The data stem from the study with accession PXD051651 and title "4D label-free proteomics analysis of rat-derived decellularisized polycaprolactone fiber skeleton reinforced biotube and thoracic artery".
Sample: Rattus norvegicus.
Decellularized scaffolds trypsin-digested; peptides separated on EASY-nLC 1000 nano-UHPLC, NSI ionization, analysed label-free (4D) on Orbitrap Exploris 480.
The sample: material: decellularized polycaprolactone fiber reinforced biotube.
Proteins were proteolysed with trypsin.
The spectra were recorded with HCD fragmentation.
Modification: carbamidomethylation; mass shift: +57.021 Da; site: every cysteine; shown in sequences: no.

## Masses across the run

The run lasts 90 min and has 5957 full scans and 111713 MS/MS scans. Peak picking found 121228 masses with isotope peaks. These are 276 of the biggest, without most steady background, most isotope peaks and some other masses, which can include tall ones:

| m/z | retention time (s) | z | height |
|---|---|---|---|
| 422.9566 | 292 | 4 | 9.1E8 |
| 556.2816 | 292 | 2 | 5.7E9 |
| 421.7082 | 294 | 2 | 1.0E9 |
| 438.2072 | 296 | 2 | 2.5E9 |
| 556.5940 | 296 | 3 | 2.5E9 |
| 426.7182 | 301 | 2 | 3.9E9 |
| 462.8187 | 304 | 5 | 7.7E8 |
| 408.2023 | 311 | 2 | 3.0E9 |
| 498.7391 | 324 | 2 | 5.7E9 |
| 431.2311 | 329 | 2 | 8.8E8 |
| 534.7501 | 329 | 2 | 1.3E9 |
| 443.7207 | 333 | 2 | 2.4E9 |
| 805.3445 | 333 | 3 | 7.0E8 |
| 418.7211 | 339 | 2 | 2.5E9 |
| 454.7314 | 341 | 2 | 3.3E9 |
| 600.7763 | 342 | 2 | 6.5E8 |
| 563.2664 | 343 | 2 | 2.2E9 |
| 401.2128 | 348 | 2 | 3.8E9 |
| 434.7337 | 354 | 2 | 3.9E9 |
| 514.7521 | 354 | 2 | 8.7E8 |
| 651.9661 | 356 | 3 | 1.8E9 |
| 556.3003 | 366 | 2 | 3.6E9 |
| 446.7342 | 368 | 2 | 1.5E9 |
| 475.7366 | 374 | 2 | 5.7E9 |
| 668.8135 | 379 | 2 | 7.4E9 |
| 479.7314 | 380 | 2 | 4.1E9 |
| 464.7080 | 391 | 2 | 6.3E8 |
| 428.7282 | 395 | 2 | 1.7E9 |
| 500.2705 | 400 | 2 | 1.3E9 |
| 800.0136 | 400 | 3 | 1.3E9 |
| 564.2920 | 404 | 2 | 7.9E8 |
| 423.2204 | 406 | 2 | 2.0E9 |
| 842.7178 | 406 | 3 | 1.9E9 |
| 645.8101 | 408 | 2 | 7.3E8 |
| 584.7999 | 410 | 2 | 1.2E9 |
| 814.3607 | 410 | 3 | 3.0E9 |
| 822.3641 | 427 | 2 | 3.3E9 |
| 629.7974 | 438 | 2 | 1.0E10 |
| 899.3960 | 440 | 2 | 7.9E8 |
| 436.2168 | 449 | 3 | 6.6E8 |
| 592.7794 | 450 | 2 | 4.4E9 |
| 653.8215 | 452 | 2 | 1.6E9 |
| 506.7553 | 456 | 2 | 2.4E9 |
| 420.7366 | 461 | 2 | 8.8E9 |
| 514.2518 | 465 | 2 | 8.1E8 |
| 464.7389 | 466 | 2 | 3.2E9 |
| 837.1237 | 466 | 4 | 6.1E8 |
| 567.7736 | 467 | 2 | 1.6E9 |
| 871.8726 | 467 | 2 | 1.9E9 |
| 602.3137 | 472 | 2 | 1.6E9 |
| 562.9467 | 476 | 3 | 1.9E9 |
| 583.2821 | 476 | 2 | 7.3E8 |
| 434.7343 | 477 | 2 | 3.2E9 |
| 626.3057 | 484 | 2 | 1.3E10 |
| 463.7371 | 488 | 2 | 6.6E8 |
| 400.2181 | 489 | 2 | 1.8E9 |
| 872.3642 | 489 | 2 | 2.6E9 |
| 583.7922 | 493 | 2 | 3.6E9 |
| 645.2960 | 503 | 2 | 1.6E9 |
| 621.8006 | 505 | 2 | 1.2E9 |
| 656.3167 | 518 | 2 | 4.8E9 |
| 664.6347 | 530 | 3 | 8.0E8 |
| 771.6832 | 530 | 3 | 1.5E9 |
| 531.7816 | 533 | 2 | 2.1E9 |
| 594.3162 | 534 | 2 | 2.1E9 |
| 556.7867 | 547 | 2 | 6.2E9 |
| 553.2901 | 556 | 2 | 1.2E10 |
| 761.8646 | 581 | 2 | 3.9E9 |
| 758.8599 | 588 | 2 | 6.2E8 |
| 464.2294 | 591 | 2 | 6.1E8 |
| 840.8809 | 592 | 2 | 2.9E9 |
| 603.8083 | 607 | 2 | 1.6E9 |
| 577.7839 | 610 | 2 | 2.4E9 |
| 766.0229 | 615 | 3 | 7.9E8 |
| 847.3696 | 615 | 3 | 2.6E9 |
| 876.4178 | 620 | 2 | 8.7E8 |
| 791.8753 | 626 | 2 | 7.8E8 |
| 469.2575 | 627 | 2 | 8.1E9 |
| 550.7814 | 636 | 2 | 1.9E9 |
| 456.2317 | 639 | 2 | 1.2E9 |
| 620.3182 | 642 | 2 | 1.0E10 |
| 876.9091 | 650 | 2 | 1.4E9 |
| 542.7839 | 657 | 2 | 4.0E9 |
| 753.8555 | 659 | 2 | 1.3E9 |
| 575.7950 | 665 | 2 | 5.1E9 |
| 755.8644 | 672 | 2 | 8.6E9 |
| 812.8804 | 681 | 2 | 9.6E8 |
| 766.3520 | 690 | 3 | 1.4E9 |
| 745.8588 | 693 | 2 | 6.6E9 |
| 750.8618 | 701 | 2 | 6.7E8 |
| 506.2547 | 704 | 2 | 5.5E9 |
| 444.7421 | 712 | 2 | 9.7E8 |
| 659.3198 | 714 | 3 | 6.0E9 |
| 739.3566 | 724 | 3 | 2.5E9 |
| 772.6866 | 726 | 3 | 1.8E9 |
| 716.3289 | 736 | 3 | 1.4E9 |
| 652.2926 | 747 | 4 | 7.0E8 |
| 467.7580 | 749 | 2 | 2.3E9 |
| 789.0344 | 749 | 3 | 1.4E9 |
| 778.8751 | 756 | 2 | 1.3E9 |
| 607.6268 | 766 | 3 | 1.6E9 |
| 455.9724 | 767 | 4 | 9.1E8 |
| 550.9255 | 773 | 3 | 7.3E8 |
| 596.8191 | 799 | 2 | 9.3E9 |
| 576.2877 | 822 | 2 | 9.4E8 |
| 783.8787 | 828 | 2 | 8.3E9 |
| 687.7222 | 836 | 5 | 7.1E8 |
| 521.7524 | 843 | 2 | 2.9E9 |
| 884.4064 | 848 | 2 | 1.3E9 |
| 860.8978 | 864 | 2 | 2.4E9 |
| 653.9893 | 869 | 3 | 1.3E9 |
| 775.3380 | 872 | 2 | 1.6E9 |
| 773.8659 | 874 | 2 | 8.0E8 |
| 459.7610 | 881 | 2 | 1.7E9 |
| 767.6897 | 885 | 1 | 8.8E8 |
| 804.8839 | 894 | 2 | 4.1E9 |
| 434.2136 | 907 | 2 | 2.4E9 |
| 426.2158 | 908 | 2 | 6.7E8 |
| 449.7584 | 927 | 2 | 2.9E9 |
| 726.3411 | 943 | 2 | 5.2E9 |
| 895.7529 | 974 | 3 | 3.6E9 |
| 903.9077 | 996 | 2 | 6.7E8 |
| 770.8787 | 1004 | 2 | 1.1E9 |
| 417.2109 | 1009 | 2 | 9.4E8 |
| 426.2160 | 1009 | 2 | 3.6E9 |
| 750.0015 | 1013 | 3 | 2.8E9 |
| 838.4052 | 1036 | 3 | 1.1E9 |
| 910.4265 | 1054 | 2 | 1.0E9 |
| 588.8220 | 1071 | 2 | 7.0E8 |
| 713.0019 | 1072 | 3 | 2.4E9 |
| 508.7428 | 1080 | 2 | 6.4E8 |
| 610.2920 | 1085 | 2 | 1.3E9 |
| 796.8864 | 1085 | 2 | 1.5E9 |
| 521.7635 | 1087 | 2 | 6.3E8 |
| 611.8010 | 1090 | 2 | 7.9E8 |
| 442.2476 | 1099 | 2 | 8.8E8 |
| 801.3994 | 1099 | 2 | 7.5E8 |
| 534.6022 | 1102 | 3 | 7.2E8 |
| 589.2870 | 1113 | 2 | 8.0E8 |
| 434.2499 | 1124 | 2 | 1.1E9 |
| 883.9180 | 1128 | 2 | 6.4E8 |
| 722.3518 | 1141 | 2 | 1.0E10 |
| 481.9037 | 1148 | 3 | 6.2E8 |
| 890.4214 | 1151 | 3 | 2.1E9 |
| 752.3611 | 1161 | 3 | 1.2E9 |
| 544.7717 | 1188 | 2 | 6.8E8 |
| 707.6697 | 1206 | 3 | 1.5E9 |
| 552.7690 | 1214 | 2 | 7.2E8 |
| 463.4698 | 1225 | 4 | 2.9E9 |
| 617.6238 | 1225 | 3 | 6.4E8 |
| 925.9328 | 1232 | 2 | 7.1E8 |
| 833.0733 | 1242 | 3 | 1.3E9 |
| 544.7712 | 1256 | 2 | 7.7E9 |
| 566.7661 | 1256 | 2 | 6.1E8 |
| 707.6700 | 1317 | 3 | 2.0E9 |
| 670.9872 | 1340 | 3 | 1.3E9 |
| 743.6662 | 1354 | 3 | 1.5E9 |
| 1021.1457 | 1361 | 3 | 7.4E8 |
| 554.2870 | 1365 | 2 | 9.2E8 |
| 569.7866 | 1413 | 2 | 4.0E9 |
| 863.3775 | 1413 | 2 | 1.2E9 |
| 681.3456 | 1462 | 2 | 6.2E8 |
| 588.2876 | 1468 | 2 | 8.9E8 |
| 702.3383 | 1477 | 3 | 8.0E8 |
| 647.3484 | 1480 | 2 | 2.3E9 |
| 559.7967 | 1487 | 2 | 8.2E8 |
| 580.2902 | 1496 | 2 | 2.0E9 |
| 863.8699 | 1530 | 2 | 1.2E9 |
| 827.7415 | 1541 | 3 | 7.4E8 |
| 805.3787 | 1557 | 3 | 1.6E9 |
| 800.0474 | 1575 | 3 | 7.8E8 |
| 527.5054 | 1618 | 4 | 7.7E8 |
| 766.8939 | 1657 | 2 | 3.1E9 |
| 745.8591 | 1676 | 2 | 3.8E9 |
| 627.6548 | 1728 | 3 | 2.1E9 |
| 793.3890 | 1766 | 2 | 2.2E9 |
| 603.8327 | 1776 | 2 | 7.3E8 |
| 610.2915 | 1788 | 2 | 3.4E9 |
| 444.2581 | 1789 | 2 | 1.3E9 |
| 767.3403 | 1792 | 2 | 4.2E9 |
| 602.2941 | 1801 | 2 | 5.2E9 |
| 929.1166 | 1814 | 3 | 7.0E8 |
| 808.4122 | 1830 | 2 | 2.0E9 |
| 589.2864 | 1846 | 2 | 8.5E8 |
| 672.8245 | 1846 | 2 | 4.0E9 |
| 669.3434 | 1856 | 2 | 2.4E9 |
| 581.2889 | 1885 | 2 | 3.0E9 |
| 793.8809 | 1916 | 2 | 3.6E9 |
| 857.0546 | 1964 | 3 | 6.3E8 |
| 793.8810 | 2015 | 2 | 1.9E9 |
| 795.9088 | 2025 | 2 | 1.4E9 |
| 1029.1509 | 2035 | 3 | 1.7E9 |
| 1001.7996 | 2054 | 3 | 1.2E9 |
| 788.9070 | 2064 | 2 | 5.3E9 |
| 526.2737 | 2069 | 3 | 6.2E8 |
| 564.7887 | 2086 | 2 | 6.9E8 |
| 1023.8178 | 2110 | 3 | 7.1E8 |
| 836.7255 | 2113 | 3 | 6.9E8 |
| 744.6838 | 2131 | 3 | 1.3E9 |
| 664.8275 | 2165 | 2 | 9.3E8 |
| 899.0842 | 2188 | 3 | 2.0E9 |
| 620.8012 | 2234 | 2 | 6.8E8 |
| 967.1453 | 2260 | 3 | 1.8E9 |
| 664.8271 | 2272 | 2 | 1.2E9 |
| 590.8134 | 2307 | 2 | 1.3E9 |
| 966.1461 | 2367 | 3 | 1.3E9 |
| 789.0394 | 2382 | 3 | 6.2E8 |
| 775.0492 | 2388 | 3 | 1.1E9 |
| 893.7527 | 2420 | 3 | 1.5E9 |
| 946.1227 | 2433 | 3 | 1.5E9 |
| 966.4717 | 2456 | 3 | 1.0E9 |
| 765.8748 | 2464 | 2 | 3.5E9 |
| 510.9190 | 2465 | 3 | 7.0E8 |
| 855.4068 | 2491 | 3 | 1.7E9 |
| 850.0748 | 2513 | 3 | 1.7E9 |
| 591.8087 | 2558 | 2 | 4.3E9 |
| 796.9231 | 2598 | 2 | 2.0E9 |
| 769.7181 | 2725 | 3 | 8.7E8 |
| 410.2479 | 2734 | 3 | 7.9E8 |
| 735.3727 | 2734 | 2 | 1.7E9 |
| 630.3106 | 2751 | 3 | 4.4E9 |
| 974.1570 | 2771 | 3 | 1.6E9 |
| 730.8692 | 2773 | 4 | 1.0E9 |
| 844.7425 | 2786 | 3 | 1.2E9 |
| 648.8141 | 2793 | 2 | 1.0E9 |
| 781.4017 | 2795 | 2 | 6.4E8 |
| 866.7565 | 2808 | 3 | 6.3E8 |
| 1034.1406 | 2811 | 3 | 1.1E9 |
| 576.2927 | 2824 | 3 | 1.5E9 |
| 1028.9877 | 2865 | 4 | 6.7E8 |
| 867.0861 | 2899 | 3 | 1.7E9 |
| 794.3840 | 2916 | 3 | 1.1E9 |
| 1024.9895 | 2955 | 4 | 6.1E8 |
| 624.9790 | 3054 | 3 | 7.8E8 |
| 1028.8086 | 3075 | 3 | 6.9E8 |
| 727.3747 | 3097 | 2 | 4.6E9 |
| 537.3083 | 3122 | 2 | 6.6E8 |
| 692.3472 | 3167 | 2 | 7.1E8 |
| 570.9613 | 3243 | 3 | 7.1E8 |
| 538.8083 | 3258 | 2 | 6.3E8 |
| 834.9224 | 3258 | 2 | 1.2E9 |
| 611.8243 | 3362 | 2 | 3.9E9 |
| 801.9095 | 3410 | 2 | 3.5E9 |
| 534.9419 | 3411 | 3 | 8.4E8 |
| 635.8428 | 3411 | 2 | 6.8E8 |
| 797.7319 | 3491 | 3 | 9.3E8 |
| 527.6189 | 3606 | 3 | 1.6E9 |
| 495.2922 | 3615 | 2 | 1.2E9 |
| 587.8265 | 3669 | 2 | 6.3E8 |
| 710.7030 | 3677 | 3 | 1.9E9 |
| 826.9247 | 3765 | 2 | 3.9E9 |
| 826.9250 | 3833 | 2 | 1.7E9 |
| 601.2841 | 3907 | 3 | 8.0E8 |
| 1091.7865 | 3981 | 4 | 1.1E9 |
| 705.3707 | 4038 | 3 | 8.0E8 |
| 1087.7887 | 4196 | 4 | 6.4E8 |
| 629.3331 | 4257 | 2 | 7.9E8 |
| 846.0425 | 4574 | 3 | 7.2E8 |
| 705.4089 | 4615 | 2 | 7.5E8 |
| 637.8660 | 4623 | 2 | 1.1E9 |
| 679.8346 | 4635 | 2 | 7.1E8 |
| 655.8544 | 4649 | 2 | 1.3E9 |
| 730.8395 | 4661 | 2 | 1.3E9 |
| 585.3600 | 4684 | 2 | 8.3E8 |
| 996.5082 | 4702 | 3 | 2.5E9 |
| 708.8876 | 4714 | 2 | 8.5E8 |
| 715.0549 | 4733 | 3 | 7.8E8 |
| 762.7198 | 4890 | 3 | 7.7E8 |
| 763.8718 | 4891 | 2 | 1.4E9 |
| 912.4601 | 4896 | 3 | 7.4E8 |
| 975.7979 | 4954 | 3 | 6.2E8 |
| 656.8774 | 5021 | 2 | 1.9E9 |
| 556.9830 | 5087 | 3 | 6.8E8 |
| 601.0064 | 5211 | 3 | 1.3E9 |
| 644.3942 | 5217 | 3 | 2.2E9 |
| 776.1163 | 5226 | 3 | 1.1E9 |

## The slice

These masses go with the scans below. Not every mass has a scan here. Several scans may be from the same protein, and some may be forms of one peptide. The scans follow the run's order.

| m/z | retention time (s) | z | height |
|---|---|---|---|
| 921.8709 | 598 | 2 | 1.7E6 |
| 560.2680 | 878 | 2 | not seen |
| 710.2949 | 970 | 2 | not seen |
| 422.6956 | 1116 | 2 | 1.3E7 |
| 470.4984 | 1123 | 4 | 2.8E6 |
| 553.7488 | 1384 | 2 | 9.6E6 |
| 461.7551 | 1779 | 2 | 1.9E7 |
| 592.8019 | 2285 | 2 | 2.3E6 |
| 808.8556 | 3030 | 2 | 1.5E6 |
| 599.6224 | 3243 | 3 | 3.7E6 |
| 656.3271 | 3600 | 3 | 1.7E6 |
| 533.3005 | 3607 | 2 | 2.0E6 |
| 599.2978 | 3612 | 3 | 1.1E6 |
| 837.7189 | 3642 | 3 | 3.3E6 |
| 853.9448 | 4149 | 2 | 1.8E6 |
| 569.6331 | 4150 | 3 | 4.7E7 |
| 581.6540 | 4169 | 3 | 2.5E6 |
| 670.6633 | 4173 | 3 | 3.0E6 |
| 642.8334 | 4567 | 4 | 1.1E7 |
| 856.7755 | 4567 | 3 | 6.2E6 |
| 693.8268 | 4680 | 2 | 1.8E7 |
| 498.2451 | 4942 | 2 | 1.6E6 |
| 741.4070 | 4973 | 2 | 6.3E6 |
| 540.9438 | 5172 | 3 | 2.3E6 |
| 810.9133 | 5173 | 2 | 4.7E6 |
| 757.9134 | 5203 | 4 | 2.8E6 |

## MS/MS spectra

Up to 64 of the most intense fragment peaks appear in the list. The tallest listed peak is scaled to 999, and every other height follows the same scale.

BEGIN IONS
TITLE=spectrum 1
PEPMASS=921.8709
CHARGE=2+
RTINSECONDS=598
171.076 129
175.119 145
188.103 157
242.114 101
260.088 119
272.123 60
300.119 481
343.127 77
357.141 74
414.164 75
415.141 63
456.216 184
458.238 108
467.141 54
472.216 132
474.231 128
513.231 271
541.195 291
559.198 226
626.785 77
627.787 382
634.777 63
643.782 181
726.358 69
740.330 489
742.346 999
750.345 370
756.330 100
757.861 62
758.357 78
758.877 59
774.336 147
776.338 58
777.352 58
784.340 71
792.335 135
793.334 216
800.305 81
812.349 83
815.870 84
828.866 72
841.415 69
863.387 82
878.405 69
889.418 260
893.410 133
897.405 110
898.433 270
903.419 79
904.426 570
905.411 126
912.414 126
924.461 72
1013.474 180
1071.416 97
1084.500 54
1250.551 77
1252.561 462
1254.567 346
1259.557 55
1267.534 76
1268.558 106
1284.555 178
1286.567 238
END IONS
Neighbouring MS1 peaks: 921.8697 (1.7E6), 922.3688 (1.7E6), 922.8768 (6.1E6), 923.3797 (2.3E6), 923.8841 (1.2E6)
Candidate sequences: not identified

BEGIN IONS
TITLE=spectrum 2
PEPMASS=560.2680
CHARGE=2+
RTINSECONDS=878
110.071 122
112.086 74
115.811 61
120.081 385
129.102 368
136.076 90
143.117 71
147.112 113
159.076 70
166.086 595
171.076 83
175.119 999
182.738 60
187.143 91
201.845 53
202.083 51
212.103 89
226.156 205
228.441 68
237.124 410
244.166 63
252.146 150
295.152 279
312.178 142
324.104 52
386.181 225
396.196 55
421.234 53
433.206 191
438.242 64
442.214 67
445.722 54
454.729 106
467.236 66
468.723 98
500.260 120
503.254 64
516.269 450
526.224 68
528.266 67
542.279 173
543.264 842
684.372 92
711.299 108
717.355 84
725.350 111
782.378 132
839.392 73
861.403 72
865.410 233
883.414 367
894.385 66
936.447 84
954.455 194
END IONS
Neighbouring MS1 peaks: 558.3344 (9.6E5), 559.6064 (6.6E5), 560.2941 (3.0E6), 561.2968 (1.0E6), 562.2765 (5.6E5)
Candidate sequences:
#1 PKPDSEAGTAF	almost certain, 99%
From: Pyruvate kinase PKM (Pkm, P11980)
Peaks accounted for:
166.086 → y1
237.124 → y2
894.385 → y9
226.156 → b2
438.242 → b4
725.350 → b7
782.378 → b8
883.414 → b9
442.214 → b9^2
954.455 → b10
865.410 → b9-H2O
433.206 → b9-H2O^2
936.447 → b10-H2O
468.723 → b10-H2O^2
120.081 → imm(F)

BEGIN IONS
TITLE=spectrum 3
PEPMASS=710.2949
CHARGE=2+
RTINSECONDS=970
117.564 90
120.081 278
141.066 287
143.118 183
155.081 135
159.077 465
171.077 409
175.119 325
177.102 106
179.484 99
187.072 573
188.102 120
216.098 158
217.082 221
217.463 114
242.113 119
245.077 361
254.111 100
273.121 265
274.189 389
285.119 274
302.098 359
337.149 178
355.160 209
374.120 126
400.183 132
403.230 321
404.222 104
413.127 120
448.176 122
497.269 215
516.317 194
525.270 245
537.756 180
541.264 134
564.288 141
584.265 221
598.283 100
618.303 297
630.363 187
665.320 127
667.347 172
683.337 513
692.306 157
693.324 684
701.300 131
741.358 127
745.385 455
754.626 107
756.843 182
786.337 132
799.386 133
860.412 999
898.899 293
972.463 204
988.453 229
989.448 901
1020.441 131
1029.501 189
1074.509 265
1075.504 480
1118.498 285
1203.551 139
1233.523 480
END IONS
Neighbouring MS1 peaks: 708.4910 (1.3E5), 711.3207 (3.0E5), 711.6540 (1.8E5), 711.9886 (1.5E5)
Candidate sequences:
#1 GEDEEDN[+0.9840]NLEVR	highly likely, 90%
#2 GEDEEDNN[+0.9840]LEVR	less likely, 10%
From: Dolichyl-diphosphooligosaccharide--protein glycosyltransferase subunit 1 (Rpn1, P07153)
Peaks accounted for (first sequence):
175.119 → y1
274.189 → y2
403.230 → y3
516.317 → y4
630.363 → y5
745.385 → y6
860.412 → y7
989.448 → y8
1118.498 → y9
1233.523 → y10
187.072 → b2
302.098 → b3
413.127 → b4-H2O
159.077 → a2
374.120 → int EDE

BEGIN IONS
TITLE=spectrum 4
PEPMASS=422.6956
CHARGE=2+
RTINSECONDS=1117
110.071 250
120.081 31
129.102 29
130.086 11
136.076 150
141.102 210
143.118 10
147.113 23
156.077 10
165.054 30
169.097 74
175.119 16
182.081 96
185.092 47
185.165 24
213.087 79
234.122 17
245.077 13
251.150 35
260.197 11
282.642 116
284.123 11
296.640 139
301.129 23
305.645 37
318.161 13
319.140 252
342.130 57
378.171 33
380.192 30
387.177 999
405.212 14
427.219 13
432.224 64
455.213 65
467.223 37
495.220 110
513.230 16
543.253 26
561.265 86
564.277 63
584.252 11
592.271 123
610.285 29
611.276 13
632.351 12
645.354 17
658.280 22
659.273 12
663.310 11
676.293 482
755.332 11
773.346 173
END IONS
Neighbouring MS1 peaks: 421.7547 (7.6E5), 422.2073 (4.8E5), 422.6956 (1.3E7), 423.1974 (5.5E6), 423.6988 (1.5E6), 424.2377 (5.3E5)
Candidate sequences:
#1 APDELHY	almost certain, 99%
From: Dolichyl-diphosphooligosaccharide--protein glycosyltransferase subunit 1 (Rpn1, P07153)
Peaks accounted for:
182.081 → y1
319.140 → y2
432.224 → y3
561.265 → y4
676.293 → y5
773.346 → y6
387.177 → y6^2
169.097 → b2
284.123 → b3
663.310 → b6
301.129 → y2-H2O
543.253 → y4-H2O
658.280 → y5-H2O
755.332 → y6-H2O
378.171 → y6-H2O^2
141.102 → a2
185.092 → int PD-CO
213.087 → int PD
245.077 → int DE
251.150 → int LH
342.130 → int PDE
380.192 → int ELH
455.213 → int PDEL
495.220 → int DELH
592.271 → int PDELH
110.071 → imm(H)
136.076 → imm(Y)

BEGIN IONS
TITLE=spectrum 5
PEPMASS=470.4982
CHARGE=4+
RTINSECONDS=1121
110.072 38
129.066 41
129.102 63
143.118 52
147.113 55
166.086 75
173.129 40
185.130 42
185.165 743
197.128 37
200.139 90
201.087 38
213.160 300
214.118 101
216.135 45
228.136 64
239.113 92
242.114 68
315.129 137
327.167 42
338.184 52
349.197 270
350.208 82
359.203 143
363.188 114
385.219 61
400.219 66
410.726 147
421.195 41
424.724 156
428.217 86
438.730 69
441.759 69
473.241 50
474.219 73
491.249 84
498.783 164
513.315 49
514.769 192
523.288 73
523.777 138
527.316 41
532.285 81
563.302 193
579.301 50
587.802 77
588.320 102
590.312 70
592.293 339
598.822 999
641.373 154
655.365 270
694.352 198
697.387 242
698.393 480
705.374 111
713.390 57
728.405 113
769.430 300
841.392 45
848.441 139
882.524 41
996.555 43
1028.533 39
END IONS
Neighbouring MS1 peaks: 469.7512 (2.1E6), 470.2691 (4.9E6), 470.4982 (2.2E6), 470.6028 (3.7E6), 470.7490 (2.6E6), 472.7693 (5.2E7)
Candidate sequences:
#1 THVLHPYPTQITQSEK	almost certain, 99%
From: Dolichyl-diphosphooligosaccharide--protein glycosyltransferase subunit 1 (Rpn1, P07153)
Peaks accounted for:
147.113 → y1
363.188 → y3
491.249 → y4
592.293 → y5
705.374 → y6
239.113 → b2
338.184 → b3
588.320 → b5
848.441 → b7
424.724 → b7^2
523.777 → b9^2
587.802 → b10^2
129.102 → y1-H2O
473.241 → y4-H2O
474.219 → y4-NH3
1028.533 → b9-H2O
514.769 → b9-H2O^2
327.167 → int PTQ
110.072 → imm(H)

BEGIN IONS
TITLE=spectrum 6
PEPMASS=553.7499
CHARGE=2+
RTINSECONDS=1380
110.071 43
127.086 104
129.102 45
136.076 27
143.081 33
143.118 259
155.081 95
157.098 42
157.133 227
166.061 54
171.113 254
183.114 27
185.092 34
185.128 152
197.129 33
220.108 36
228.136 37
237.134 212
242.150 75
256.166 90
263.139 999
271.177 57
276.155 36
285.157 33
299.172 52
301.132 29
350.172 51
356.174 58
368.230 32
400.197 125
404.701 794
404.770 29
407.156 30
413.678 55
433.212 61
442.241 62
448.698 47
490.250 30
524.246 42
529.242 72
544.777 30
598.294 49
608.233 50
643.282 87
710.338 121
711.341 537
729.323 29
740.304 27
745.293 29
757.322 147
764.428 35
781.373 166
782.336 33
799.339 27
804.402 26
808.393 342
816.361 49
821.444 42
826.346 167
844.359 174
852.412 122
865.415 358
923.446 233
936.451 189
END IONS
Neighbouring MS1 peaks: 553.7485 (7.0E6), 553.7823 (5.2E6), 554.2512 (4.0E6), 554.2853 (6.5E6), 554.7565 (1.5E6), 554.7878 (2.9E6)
Candidate sequences:
#1 VHYENNSPF	almost certain, 99%
From: Dolichyl-diphosphooligosaccharide--protein glycosyltransferase subunit 1 (Rpn1, P07153)
Peaks accounted for:
263.139 → y2
350.172 → y3
237.134 → b2
400.197 → b3
529.242 → b4
643.282 → b5
757.322 → b6
844.359 → b7
740.304 → b6-NH3
826.346 → b7-H2O
413.678 → b7-H2O^2
816.361 → a7
407.156 → int YEN
110.071 → imm(H)
136.076 → imm(Y)

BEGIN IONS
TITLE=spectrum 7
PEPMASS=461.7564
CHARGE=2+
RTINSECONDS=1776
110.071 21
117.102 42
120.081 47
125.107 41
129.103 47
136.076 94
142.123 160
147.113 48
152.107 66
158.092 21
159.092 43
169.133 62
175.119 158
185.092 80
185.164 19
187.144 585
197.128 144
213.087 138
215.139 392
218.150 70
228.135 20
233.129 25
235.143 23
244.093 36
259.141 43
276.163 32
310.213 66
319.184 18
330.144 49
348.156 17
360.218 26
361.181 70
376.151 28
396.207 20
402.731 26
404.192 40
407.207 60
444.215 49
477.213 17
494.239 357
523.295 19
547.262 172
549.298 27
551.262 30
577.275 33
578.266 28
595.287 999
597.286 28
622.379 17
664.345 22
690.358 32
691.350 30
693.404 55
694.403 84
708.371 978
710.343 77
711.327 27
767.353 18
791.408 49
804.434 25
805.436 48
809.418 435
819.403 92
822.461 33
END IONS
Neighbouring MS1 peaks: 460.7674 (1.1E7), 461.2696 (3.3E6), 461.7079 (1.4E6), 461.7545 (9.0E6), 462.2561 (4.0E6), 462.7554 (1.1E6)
Candidate sequences:
#1 LTITSMTR	almost certain, 99%
From: Dolichyl-diphosphooligosaccharide--protein glycosyltransferase subunit 1 (Rpn1, P07153)
Peaks accounted for:
175.119 → y1
276.163 → y2
407.207 → y3
494.239 → y4
595.287 → y5
708.371 → y6
809.418 → y7
215.139 → b2
158.092 → y1-NH3
259.141 → y2-NH3
477.213 → y4-NH3
577.275 → y5-H2O
578.266 → y5-NH3
690.358 → y6-H2O
691.350 → y6-NH3
791.408 → y7-H2O
396.207 → y7-H2O^2
197.128 → b2-H2O
310.213 → b3-H2O
187.144 → a2

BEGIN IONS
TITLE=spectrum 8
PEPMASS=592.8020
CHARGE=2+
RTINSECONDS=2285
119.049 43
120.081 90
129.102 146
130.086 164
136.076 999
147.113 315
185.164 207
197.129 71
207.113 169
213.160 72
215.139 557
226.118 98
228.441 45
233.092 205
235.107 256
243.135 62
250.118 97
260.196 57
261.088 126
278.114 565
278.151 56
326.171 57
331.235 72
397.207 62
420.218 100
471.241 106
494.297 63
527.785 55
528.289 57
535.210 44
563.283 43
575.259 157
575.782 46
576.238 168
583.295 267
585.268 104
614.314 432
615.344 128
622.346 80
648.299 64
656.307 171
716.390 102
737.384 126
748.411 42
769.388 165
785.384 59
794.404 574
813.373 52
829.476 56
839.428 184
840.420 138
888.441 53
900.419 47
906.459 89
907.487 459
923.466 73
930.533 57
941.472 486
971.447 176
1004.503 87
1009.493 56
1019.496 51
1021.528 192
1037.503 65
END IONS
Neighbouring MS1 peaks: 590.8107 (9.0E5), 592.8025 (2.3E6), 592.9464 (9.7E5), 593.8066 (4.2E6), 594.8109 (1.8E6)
Candidate sequences:
#1 YNLGDQYALK	almost certain, 99%
From: Dolichyl-diphosphooligosaccharide--protein glycosyltransferase subunit 1 (Rpn1, P07153)
Peaks accounted for:
147.113 → y1
260.196 → y2
331.235 → y3
494.297 → y4
737.384 → y6
794.404 → y7
907.487 → y8
1021.528 → y9
278.114 → b2
129.102 → y1-H2O
130.086 → y1-NH3
1004.503 → y9-NH3
261.088 → b2-NH3
250.118 → a2
136.076 → imm(Y)

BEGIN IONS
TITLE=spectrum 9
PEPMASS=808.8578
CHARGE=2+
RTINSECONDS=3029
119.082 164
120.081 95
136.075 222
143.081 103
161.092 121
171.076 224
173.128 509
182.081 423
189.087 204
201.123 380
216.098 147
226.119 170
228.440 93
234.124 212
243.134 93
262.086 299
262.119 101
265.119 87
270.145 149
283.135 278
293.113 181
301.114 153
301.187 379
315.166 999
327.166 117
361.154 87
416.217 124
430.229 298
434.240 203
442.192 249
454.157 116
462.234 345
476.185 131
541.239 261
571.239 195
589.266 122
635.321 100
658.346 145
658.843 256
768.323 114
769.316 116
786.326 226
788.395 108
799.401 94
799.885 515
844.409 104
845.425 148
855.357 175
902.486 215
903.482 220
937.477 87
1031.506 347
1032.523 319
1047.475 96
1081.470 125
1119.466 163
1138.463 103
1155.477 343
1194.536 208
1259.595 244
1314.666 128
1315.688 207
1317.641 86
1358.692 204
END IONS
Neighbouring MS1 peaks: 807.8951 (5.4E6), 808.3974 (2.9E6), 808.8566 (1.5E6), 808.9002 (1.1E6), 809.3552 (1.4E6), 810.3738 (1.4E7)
Candidate sequences:
#1 SINFPQTDESQSTY	more likely than not, 75%
From: Membrane-spanning 4-domains, subfamily A, member 6B (Ms4a6bl1, A6I096), if the peptide is right
Peaks accounted for:
182.081 → y1
1155.477 → y10
201.123 → b2
315.166 → b3
462.234 → b4
788.395 → b7
265.119 → y2-H2O
1138.463 → y10-NH3
173.128 → a2
434.240 → a4
327.166 → int PQT
442.192 → int PQTD
571.239 → int PQTDE
120.081 → imm(F)
136.075 → imm(Y)

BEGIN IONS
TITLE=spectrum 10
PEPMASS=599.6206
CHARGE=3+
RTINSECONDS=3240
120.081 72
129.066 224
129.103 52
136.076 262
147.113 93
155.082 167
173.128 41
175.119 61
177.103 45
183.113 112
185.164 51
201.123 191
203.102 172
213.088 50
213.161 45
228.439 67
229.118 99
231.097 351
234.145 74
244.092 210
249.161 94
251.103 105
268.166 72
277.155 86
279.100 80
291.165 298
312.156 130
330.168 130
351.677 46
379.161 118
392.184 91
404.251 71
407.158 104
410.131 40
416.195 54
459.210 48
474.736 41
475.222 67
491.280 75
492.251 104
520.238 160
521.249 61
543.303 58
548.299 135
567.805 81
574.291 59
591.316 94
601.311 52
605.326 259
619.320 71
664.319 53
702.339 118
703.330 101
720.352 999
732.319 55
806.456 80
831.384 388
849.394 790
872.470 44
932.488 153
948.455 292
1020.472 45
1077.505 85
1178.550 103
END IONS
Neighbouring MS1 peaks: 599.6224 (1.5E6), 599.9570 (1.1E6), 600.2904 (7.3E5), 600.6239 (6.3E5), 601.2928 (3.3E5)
Candidate sequences:
#1 GADYLVTEVEN[+0.9840]GGSLGSK	almost certain, 99%
From: Pyruvate kinase PKM (Pkm, P11980)
Peaks accounted for:
147.113 → y1
234.145 → y2
291.165 → y3
404.251 → y4
491.280 → y5
548.299 → y6
605.326 → y7
474.736 → y10^2
1178.550 → y12
129.066 → b2
244.092 → b3
407.158 → b4
520.238 → b5
720.352 → b7
849.394 → b8
948.455 → b9
1077.505 → b10
129.103 → y1-H2O
703.330 → y8-NH3
351.677 → y8-H2O^2
416.195 → y9-H2O^2
702.339 → b7-H2O
831.384 → b8-H2O
379.161 → a4
173.128 → int VT-CO
183.113 → int VT-H2O
185.164 → int LV-CO
201.123 → int VT
203.102 → int TE-CO
213.088 → int TE-H2O
213.161 → int LV
229.118 → int EV
231.097 → int TE
249.161 → int YL-CO
277.155 → int YL
392.184 → int DYL
459.210 → int TEVE
136.076 → imm(Y)

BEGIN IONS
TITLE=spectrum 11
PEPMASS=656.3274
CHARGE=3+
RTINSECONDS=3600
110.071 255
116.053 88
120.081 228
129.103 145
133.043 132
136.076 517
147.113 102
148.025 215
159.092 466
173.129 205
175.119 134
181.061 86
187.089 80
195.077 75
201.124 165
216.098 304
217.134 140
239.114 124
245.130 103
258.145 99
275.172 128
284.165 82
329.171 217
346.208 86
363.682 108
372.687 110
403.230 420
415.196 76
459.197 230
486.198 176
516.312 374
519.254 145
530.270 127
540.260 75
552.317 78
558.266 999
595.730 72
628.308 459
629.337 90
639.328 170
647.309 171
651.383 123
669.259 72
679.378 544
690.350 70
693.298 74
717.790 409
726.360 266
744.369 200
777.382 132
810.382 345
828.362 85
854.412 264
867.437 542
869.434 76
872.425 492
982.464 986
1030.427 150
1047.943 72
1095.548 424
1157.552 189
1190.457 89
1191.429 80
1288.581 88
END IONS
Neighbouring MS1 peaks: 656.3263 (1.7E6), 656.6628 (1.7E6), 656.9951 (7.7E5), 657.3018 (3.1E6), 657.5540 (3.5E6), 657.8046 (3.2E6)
Candidate sequences:
#1 HTGYVVSQLDGMYLGAQK	almost certain, 99%
From: Phospholipase B-like 1 (Plbd1, Q5U2V4)
Peaks accounted for:
147.113 → y1
275.172 → y2
346.208 → y3
403.230 → y4
516.312 → y5
679.378 → y6
867.437 → y8
982.464 → y9
1095.548 → y10
239.114 → b2
459.197 → b4
558.266 → b5
329.171 → b6^2
744.369 → b7
372.687 → b7^2
872.425 → b8
1157.552 → b11
129.103 → y1-H2O
258.145 → y2-NH3
647.309 → y12-NH3^2
540.260 → b5-H2O
639.328 → b6-H2O
726.360 → b7-H2O
363.682 → b7-H2O^2
854.412 → b8-H2O
530.270 → a5
216.098 → int SQ
110.071 → imm(H)
136.076 → imm(Y)

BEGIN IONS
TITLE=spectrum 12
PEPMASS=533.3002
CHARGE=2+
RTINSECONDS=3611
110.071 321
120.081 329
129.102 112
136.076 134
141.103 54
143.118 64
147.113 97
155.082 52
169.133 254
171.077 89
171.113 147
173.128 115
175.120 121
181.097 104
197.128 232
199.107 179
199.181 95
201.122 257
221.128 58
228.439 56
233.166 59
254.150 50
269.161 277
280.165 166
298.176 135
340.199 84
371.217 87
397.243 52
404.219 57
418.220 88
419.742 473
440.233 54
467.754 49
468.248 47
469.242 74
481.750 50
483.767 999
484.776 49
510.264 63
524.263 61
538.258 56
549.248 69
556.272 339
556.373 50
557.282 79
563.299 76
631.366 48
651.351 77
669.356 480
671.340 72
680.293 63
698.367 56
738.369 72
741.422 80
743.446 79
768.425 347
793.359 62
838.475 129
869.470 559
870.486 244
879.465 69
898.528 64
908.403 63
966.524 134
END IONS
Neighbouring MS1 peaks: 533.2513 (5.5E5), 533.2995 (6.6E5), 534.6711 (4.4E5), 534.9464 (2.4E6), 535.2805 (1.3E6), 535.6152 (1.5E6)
Candidate sequences:
#1 VPTVLSEAHL	almost certain, 99%
From: Choline/ethanolamine transporter FLVCR2 (Flvcr2, P60815)
Peaks accounted for:
269.161 → y2
340.199 → y3
469.242 → y4
556.272 → y5
669.356 → y6
768.425 → y7
869.470 → y8
966.524 → y9
483.767 → y9^2
197.128 → b2
298.176 → b3
397.243 → b4
467.754 → b9^2
538.258 → y5-H2O
651.351 → y6-H2O
280.165 → b3-H2O
169.133 → a2
171.113 → int PT-CO
173.128 → int TV-CO
181.097 → int PT-H2O
199.107 → int PT
201.122 → int TV
110.071 → imm(H)

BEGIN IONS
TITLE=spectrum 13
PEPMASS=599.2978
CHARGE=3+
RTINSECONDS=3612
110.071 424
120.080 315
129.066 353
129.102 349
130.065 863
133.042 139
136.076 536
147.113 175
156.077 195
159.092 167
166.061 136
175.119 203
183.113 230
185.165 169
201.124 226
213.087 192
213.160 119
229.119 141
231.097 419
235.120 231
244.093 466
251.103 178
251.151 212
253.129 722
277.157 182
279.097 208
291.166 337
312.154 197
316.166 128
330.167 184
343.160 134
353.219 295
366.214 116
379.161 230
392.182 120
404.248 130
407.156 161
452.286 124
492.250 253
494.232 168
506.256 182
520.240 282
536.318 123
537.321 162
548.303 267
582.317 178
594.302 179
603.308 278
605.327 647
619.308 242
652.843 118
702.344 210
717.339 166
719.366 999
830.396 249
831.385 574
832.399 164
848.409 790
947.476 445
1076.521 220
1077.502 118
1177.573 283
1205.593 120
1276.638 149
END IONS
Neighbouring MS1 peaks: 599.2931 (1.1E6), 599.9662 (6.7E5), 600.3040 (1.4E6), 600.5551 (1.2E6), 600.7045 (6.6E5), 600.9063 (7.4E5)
Against scan 10, the neutral mass is about 0.97 Da lighter. Recurring here: that scan's b4, b5, b10, y1, y3, y4, y6 and y7. Shifted by that mass: scan 10's y12 to 1177.573.
Candidate sequences:
#1 GADYLVTEVENGGSLGSK	almost certain, 99%
From: Pyruvate kinase PKM (Pkm, P11980)
Peaks accounted for:
147.113 → y1
291.166 → y3
404.248 → y4
548.303 → y6
605.327 → y7
719.366 → y8
848.409 → y9
947.476 → y10
1076.521 → y11
1177.573 → y12
1276.638 → y13
129.066 → b2
244.093 → b3
407.156 → b4
520.240 → b5
619.308 → b6
1077.502 → b10
129.102 → y1-H2O
830.396 → y9-H2O
702.344 → b7-H2O
831.385 → b8-H2O
379.161 → a4
183.113 → int VT-H2O
185.165 → int LV-CO
201.124 → int VT
213.087 → int TE-H2O
213.160 → int LV
229.119 → int EV
231.097 → int TE
251.103 → int DY-CO
277.157 → int YL
279.097 → int DY
312.154 → int VTE-H2O
330.167 → int VTE
343.160 → int VEN
392.182 → int DYL
136.076 → imm(Y)

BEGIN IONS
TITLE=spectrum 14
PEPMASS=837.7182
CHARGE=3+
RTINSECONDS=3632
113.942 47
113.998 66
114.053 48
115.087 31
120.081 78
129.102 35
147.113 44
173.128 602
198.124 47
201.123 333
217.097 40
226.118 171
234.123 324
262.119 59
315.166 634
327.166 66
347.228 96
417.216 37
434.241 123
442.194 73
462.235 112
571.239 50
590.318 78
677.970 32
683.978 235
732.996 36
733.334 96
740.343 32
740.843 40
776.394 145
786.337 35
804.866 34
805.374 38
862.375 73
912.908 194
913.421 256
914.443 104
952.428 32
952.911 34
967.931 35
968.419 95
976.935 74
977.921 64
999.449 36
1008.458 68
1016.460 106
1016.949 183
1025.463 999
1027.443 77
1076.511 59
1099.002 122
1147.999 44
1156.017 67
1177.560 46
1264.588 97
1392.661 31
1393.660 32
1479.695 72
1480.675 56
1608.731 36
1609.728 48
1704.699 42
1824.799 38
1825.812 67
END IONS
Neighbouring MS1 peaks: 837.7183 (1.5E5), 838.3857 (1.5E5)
Candidate sequences:
#1 SINFPQTDESQSTYHWQDSLK	almost certain, 99%
From: Membrane-spanning 4-domains, subfamily A, member 6B (Ms4a6bl1, A6I096)
Peaks accounted for:
147.113 → y1
347.228 → y3
590.318 → y5
776.394 → y6
1076.511 → y8
1177.560 → y9
1264.588 → y10
1392.661 → y11
1479.695 → y12
740.343 → y12^2
1608.731 → y13
804.866 → y13^2
862.375 → y14^2
1824.799 → y15
912.908 → y15^2
976.935 → y16^2
1099.002 → y18^2
732.996 → y18^3
1156.017 → y19^2
201.123 → b2
315.166 → b3
462.235 → b4
1025.463 → b17^2
129.102 → y1-H2O
967.931 → y16-H2O^2
968.419 → y16-NH3^2
952.428 → b16-H2O^2
952.911 → b16-NH3^2
1016.460 → b17-H2O^2
1016.949 → b17-NH3^2
173.128 → a2
434.241 → a4
198.124 → int PQ-CO
226.118 → int PQ
234.123 → int NF-CO
262.119 → int NF
327.166 → int PQT
442.194 → int PQTD
571.239 → int PQTDE
120.081 → imm(F)
740.843 → y12^2 13C
805.374 → y13^2 13C
1393.660 → y11 13C
1609.728 → y13 13C
1825.812 → y15 13C

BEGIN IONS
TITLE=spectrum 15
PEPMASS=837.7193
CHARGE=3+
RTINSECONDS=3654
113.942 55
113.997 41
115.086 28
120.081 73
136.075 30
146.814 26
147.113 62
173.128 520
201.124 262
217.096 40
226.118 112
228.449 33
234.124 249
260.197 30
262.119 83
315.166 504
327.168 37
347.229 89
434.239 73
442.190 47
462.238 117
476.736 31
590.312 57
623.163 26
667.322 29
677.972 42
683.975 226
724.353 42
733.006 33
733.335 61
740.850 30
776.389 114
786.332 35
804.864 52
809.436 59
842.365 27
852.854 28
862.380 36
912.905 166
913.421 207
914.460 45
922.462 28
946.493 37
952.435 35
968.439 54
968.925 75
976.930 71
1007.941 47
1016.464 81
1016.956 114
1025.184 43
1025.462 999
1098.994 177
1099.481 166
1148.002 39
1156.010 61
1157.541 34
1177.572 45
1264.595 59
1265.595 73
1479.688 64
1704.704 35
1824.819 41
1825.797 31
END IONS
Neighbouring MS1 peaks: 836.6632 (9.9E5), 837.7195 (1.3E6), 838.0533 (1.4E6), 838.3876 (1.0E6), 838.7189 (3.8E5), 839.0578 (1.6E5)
The same precursor as scan 14 and at about the same time. Shared peaks include that scan's y12, y13^2, y14^2, y15, y15^2, y16^2, y18^2 and y19^2.
Candidate sequences:
#1 SINFPQTDESQSTYHWQDSLK	almost certain, 99%
From: Membrane-spanning 4-domains, subfamily A, member 6B (Ms4a6bl1, A6I096)
Peaks accounted for:
147.113 → y1
260.197 → y2
347.229 → y3
590.312 → y5
776.389 → y6
1177.572 → y9
1264.595 → y10
1479.688 → y12
804.864 → y13^2
862.380 → y14^2
1824.819 → y15
912.905 → y15^2
976.930 → y16^2
1098.994 → y18^2
1156.010 → y19^2
201.124 → b2
315.166 → b3
462.238 → b4
1025.462 → b17^2
173.128 → a2
434.239 → a4
226.118 → int PQ
234.124 → int NF-CO
262.119 → int NF
327.168 → int PQT
442.190 → int PQTD
120.081 → imm(F)
136.075 → imm(Y)
1265.595 → y10 13C

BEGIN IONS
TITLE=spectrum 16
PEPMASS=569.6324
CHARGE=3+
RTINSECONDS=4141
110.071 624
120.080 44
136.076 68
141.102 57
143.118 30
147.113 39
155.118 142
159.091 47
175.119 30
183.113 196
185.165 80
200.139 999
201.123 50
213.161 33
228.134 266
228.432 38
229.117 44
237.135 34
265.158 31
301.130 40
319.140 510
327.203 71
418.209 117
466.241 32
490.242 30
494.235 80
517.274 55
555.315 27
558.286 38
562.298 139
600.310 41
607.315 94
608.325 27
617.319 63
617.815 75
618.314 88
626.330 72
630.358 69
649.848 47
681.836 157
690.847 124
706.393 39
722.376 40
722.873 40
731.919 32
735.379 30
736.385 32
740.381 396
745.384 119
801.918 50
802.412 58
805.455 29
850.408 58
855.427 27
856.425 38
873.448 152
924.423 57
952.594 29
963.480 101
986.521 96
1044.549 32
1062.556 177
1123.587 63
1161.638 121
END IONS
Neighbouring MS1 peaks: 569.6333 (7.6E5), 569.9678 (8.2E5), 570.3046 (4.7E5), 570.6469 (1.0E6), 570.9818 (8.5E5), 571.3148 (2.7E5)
Candidate sequences:
#1 NLVEQHIQDIVVHY	almost certain, 99%
From: Dolichyl-diphosphooligosaccharide--protein glycosyltransferase subunit 1 (Rpn1, P07153)
Peaks accounted for:
319.140 → y2
418.209 → y3
517.274 → y4
630.358 → y5
745.384 → y6
873.448 → y7
986.521 → y8
1123.587 → y9
562.298 → y9^2
626.330 → y10^2
690.847 → y11^2
740.381 → y12^2
228.134 → b2
327.203 → b3
301.130 → y2-H2O
855.427 → y7-H2O
856.425 → y7-NH3
617.319 → y10-H2O^2
617.815 → y10-NH3^2
681.836 → y11-H2O^2
200.139 → a2
185.165 → int LV-CO
201.123 → int VE-CO
213.161 → int LV
229.117 → int VE
237.135 → int VH
494.235 → int VEQH
110.071 → imm(H)
136.076 → imm(Y)
618.314 → y10-NH3^2 13C

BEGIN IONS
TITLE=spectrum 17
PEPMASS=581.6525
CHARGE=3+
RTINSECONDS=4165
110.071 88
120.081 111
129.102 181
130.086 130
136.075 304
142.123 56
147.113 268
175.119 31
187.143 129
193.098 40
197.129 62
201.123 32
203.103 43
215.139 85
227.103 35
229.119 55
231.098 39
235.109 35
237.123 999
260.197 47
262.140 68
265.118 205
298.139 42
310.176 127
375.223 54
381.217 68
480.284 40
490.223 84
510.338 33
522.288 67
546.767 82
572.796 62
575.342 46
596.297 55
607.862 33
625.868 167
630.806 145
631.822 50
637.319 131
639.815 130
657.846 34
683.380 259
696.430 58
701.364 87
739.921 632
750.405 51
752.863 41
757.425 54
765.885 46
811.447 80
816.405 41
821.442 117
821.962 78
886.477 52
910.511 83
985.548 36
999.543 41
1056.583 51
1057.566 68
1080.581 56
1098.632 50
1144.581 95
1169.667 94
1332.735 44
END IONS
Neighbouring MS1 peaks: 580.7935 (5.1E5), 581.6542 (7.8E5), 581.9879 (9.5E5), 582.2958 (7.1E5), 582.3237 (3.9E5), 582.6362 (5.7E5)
Candidate sequences:
#1 TYLDTFGRPVIVAYK	almost certain, 99%
From: Dolichyl-diphosphooligosaccharide--protein glycosyltransferase subunit 1 (Rpn1, P07153)
Peaks accounted for:
147.113 → y1
310.176 → y2
381.217 → y3
480.284 → y4
575.342 → y10^2
625.868 → y11^2
683.380 → y12^2
739.921 → y13^2
265.118 → b2
129.102 → y1-H2O
130.086 → y1-NH3
237.123 → a2
197.129 → int PV
201.123 → int LD-CO
229.119 → int LD
235.109 → int AY
120.081 → imm(F)
136.075 → imm(Y)

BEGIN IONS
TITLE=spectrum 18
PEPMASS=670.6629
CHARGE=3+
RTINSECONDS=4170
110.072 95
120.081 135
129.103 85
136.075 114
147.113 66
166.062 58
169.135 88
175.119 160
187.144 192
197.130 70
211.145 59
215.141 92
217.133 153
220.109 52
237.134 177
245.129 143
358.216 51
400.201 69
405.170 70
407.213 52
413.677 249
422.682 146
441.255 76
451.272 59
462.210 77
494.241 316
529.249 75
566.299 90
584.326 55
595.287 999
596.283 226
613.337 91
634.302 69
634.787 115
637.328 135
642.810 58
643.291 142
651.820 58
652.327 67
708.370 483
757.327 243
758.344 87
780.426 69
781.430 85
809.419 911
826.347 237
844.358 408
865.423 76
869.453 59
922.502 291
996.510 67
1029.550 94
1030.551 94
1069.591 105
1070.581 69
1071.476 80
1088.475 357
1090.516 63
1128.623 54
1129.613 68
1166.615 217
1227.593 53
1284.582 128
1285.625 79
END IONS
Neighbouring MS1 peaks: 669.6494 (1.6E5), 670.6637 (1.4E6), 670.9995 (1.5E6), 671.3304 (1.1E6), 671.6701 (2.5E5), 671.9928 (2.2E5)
Compared with scan 6, the neutral mass is about 903.48 Da heavier. Recurring here: that scan's b2, b3, b4, b5, b6 and b7. Moved by the same mass: that scan's y2 to 1166.615 (y10 here).
Candidate sequences:
#1 VHYENNSPFLTITSMTR	almost certain, 99%
From: Dolichyl-diphosphooligosaccharide--protein glycosyltransferase subunit 1 (Rpn1, P07153)
Peaks accounted for:
175.119 → y1
407.213 → y3
494.241 → y4
595.287 → y5
708.370 → y6
809.419 → y7
922.502 → y8
1166.615 → y10
237.134 → b2
400.201 → b3
529.249 → b4
643.291 → b5
757.327 → b6
844.358 → b7
422.682 → b7^2
1088.475 → b9
651.820 → b11^2
826.347 → b7-H2O
413.677 → b7-H2O^2
462.210 → b8-H2O^2
1284.582 → b11-H2O
642.810 → b11-H2O^2
187.144 → int LT-CO
197.130 → int LT-H2O
215.141 → int LT
217.133 → int PF-CO
245.129 → int PF
358.216 → int PFL
110.072 → imm(H)
120.081 → imm(F)
136.075 → imm(Y)
652.327 → b11^2 13C

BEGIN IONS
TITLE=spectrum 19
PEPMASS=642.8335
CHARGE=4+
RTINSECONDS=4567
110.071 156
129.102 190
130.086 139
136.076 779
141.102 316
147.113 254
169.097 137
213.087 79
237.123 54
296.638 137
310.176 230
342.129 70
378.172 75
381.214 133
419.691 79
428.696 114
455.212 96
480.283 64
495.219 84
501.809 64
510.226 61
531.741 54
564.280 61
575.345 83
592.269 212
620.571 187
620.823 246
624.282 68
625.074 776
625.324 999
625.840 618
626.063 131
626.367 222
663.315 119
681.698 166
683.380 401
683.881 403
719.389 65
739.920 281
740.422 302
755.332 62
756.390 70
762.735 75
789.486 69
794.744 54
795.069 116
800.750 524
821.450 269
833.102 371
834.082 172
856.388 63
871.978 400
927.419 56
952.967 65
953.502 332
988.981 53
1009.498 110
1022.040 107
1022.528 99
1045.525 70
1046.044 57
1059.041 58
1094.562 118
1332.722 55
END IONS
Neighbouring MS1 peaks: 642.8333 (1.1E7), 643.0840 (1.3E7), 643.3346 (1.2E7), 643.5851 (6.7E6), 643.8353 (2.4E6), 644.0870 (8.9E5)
Compared with scan 17, this peptide measures about 825.37 Da heavier. Shared peaks include scan 17's y1, y2, y3, y4, y10^2, y12^2 and y13^2.
Candidate sequences:
#1 APDELHYTYLDTFGRPVIVAYK	almost certain, 99%
From: Dolichyl-diphosphooligosaccharide--protein glycosyltransferase subunit 1 (Rpn1, P07153)
Peaks accounted for:
147.113 → y1
310.176 → y2
381.214 → y3
480.283 → y4
789.486 → y7
501.809 → y9^2
575.345 → y10^2
683.380 → y12^2
739.920 → y13^2
821.450 → y14^2
871.978 → y15^2
953.502 → y16^2
1022.040 → y17^2
681.698 → y17^3
719.389 → y18^3
800.750 → y20^3
833.102 → y21^3
625.074 → y21^4
169.097 → b2
663.315 → b6
927.419 → b8
1094.562 → b19^2
129.102 → y1-H2O
130.086 → y1-NH3
455.212 → b8-H2O^2
141.102 → a2
213.087 → int PD
342.129 → int PDE
495.219 → int DELH
592.269 → int PDELH
755.332 → int PDELHY
110.071 → imm(H)
136.076 → imm(Y)
625.324 → y21^4 13C
683.881 → y12^2 13C
740.422 → y13^2 13C

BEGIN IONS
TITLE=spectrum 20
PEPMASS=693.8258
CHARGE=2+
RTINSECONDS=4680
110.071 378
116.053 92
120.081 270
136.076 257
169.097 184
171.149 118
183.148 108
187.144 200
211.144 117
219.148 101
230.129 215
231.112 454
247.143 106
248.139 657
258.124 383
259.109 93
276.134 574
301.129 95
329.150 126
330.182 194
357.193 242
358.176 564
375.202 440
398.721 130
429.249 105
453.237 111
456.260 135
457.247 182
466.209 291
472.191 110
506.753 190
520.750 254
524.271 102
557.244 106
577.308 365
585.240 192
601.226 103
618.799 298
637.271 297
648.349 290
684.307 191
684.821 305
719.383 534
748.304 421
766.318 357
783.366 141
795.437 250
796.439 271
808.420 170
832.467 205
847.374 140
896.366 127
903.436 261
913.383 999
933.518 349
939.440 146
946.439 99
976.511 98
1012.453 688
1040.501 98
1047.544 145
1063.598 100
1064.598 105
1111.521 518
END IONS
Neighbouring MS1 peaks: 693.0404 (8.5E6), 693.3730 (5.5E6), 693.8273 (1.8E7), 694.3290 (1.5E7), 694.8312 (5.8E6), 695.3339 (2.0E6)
Candidate sequences:
#1 QFVVFEGNHYF	almost certain, 99%
From: Dolichyl-diphosphooligosaccharide--protein glycosyltransferase subunit 1 (Rpn1, P07153)
Peaks accounted for:
329.150 → y2
466.209 → y3
637.271 → y5
766.318 → y6
913.383 → y7
1012.453 → y8
1111.521 → y9
276.134 → b2
375.202 → b3
748.304 → y6-H2O
258.124 → b2-H2O
259.109 → b2-NH3
357.193 → b3-H2O
358.176 → b3-NH3
456.260 → b4-H2O
457.247 → b4-NH3
903.436 → b8-H2O
1040.501 → b9-H2O
520.750 → b9-H2O^2
248.139 → a2
684.821 → p-H2O^2
219.148 → int FV-CO
247.143 → int FV
301.129 → int HY
472.191 → int GNHY
110.071 → imm(H)
120.081 → imm(F)
136.076 → imm(Y)

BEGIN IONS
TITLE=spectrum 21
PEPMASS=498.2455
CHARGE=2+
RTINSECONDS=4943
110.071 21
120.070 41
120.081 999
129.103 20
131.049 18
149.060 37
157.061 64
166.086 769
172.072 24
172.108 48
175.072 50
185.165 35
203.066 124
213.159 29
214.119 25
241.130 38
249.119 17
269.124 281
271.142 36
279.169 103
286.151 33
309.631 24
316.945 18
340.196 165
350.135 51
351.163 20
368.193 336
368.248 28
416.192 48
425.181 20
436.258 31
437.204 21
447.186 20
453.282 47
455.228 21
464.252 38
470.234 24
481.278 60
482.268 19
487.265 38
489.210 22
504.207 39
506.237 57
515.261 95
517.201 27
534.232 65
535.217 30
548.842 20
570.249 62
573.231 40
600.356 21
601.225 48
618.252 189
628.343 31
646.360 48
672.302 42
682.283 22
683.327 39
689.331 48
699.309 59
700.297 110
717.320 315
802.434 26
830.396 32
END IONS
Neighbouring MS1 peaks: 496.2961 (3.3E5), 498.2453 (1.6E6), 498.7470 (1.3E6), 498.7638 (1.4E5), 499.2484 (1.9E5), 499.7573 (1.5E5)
Candidate sequences:
#1 SDFPGNVIF	almost certain, 99%
From: Membrane-spanning 4-domains, subfamily A, member 6B (Ms4a6bl1, A6I096)
Peaks accounted for:
166.086 → y1
279.169 → y2
646.360 → y6
203.066 → b2
350.135 → b3
447.186 → b4
504.207 → b5
618.252 → b6
717.320 → b7
830.396 → b8
601.225 → b6-NH3
699.309 → b7-H2O
700.297 → b7-NH3
175.072 → a2
172.072 → int GN
185.165 → int VI-CO
213.159 → int VI
214.119 → int NV
269.124 → int PGN
271.142 → int GNV
368.193 → int PGNV
416.192 → int FPGN
481.278 → int PGNVI
120.081 → imm(F)

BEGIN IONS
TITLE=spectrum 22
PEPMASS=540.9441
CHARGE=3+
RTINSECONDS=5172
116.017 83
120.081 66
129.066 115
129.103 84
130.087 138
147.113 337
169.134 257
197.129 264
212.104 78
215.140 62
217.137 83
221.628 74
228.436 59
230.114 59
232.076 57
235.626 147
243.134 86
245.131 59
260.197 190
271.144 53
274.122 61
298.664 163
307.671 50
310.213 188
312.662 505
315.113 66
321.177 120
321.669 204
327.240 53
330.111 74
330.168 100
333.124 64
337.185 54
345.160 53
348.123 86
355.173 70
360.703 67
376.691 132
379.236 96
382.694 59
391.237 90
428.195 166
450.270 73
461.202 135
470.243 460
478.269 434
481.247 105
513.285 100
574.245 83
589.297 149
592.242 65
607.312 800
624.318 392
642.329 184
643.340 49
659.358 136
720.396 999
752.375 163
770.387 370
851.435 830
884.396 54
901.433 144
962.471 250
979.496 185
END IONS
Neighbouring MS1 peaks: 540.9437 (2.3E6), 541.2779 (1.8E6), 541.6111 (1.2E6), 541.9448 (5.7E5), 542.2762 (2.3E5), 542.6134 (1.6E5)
Candidate sequences:
#1 PVICATQMLESMIK	almost certain, 99%
From: Pyruvate kinase PKM (Pkm, P11980)
Peaks accounted for:
147.113 → y1
260.197 → y2
391.237 → y3
478.269 → y4
607.312 → y5
720.396 → y6
360.703 → y6^2
851.435 → y7
979.496 → y8
197.129 → b2
310.213 → b3
470.243 → b4
642.329 → b6
770.387 → b7
901.433 → b8
129.103 → y1-H2O
130.087 → y1-NH3
589.297 → y5-H2O
962.471 → y8-NH3
481.247 → y8-H2O^2
624.318 → b6-H2O
752.375 → b7-H2O
884.396 → b8-NH3
169.134 → a2
212.104 → int TQ-H2O
215.140 → int LE-CO
217.137 → int ML-CO
230.114 → int TQ
232.076 → int CA
243.134 → int LE
245.131 → int ML
274.122 → int IC
315.113 → int CAT-H2O
330.111 → int ESM-H2O
330.168 → int LES
333.124 → int CAT
345.160 → int ICA
348.123 → int ESM

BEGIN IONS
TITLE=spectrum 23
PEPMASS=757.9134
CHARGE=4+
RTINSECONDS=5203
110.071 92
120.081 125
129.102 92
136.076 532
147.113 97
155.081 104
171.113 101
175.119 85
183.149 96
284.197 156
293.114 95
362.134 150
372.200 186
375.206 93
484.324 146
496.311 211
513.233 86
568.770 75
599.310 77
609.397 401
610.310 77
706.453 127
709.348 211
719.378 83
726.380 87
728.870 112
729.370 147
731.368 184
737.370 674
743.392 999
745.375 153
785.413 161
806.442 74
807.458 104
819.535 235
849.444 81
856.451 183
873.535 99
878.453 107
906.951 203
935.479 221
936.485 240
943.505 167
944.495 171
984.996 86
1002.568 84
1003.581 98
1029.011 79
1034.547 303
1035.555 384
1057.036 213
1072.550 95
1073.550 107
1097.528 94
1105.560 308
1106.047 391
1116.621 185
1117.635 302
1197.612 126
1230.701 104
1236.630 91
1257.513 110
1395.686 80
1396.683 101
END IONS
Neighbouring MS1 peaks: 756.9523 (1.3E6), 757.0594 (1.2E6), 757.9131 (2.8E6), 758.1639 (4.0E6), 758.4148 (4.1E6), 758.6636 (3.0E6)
Candidate sequences:
#1 APTIILPLPGSGVDQLCVDILHSEKPMK	almost certain, 98%
From: Inter alpha-trypsin inhibitor, heavy chain 4 (Itih4, F7EYF5)
Peaks accounted for:
147.113 → y1
375.206 → y3
719.378 → y6
856.451 → y7
1197.612 → y10
599.310 → y10^2
728.870 → y12^2
785.413 → y13^2
849.444 → y14^2
906.951 → y15^2
984.996 → y17^2
1057.036 → y19^2
1105.560 → y20^2
737.370 → y20^3
496.311 → b5
609.397 → b6
706.453 → b7
819.535 → b8
129.102 → y1-H2O
513.233 → int PGSGVD
110.071 → imm(H)
729.370 → y12^2 13C

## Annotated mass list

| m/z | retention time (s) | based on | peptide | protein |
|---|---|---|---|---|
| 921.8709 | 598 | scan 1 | unlabelled | - |
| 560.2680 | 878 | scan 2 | PKPDSEAGTAF | Pkm |
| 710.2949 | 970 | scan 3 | GEDEEDN[+0.9840]NLEVR (site uncertain) | Rpn1 |
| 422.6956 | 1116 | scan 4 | APDELHY | Rpn1 |
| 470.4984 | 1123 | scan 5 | THVLHPYPTQITQSEK | Rpn1 |
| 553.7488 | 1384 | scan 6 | VHYENNSPF | Rpn1 |
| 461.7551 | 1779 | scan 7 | LTITSMTR | Rpn1 |
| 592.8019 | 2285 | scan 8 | YNLGDQYALK | Rpn1 |
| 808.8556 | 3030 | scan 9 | SINFPQTDESQSTY (uncertain) | Ms4a6bl1, if the peptide is right |
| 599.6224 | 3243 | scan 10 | GADYLVTEVEN[+0.9840]GGSLGSK | Pkm |
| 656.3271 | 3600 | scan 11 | HTGYVVSQLDGMYLGAQK | Plbd1 |
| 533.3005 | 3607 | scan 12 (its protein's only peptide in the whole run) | VPTVLSEAHL | Flvcr2 (rests on one peptide) |
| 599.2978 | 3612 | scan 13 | GADYLVTEVENGGSLGSK | Pkm |
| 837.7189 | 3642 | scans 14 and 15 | SINFPQTDESQSTYHWQDSLK | Ms4a6bl1 |
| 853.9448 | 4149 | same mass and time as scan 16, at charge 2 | NLVEQHIQDIVVHY | Rpn1 |
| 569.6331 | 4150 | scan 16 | NLVEQHIQDIVVHY | Rpn1 |
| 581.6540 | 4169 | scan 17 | TYLDTFGRPVIVAYK | Rpn1 |
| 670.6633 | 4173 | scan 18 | VHYENNSPFLTITSMTR | Rpn1 |
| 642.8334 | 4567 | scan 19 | APDELHYTYLDTFGRPVIVAYK | Rpn1 |
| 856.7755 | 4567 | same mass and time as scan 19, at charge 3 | APDELHYTYLDTFGRPVIVAYK | Rpn1 |
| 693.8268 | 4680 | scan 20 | QFVVFEGNHYF | Rpn1 |
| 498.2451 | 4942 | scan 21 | SDFPGNVIF | Ms4a6bl1 |
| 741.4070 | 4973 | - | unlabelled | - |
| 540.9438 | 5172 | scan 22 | PVICATQMLESMIK | Pkm |
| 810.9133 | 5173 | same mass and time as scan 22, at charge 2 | PVICATQMLESMIK | Pkm |
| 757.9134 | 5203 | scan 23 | APTIILPLPGSGVDQLCVDILHSEKPMK | Itih4 |

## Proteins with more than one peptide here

- Scans 2, 10, 13 and 22: 3 peptides of Pyruvate kinase PKM (Pkm, P11980). These scans cover residues 2-12, 189-206 and 323-336 of its 531 residues.
- Scans 3, 4, 5, 6, 7, 8, 16, 17, 18, 19 and 20: 11 peptides of Dolichyl-diphosphooligosaccharide--protein glycosyltransferase subunit 1 (Rpn1, P07153). These scans cover residues 88-99, 134-160, 214-230, 341-350, 390-411 and 413-426 of its 605 residues.
- Scans 14, 15 and 21: 2 peptides of Membrane-spanning 4-domains, subfamily A, member 6B (Ms4a6bl1, A6I096). These scans cover residues 18-38 and 212-220 of its 247 residues. Scan 9 may belong here too.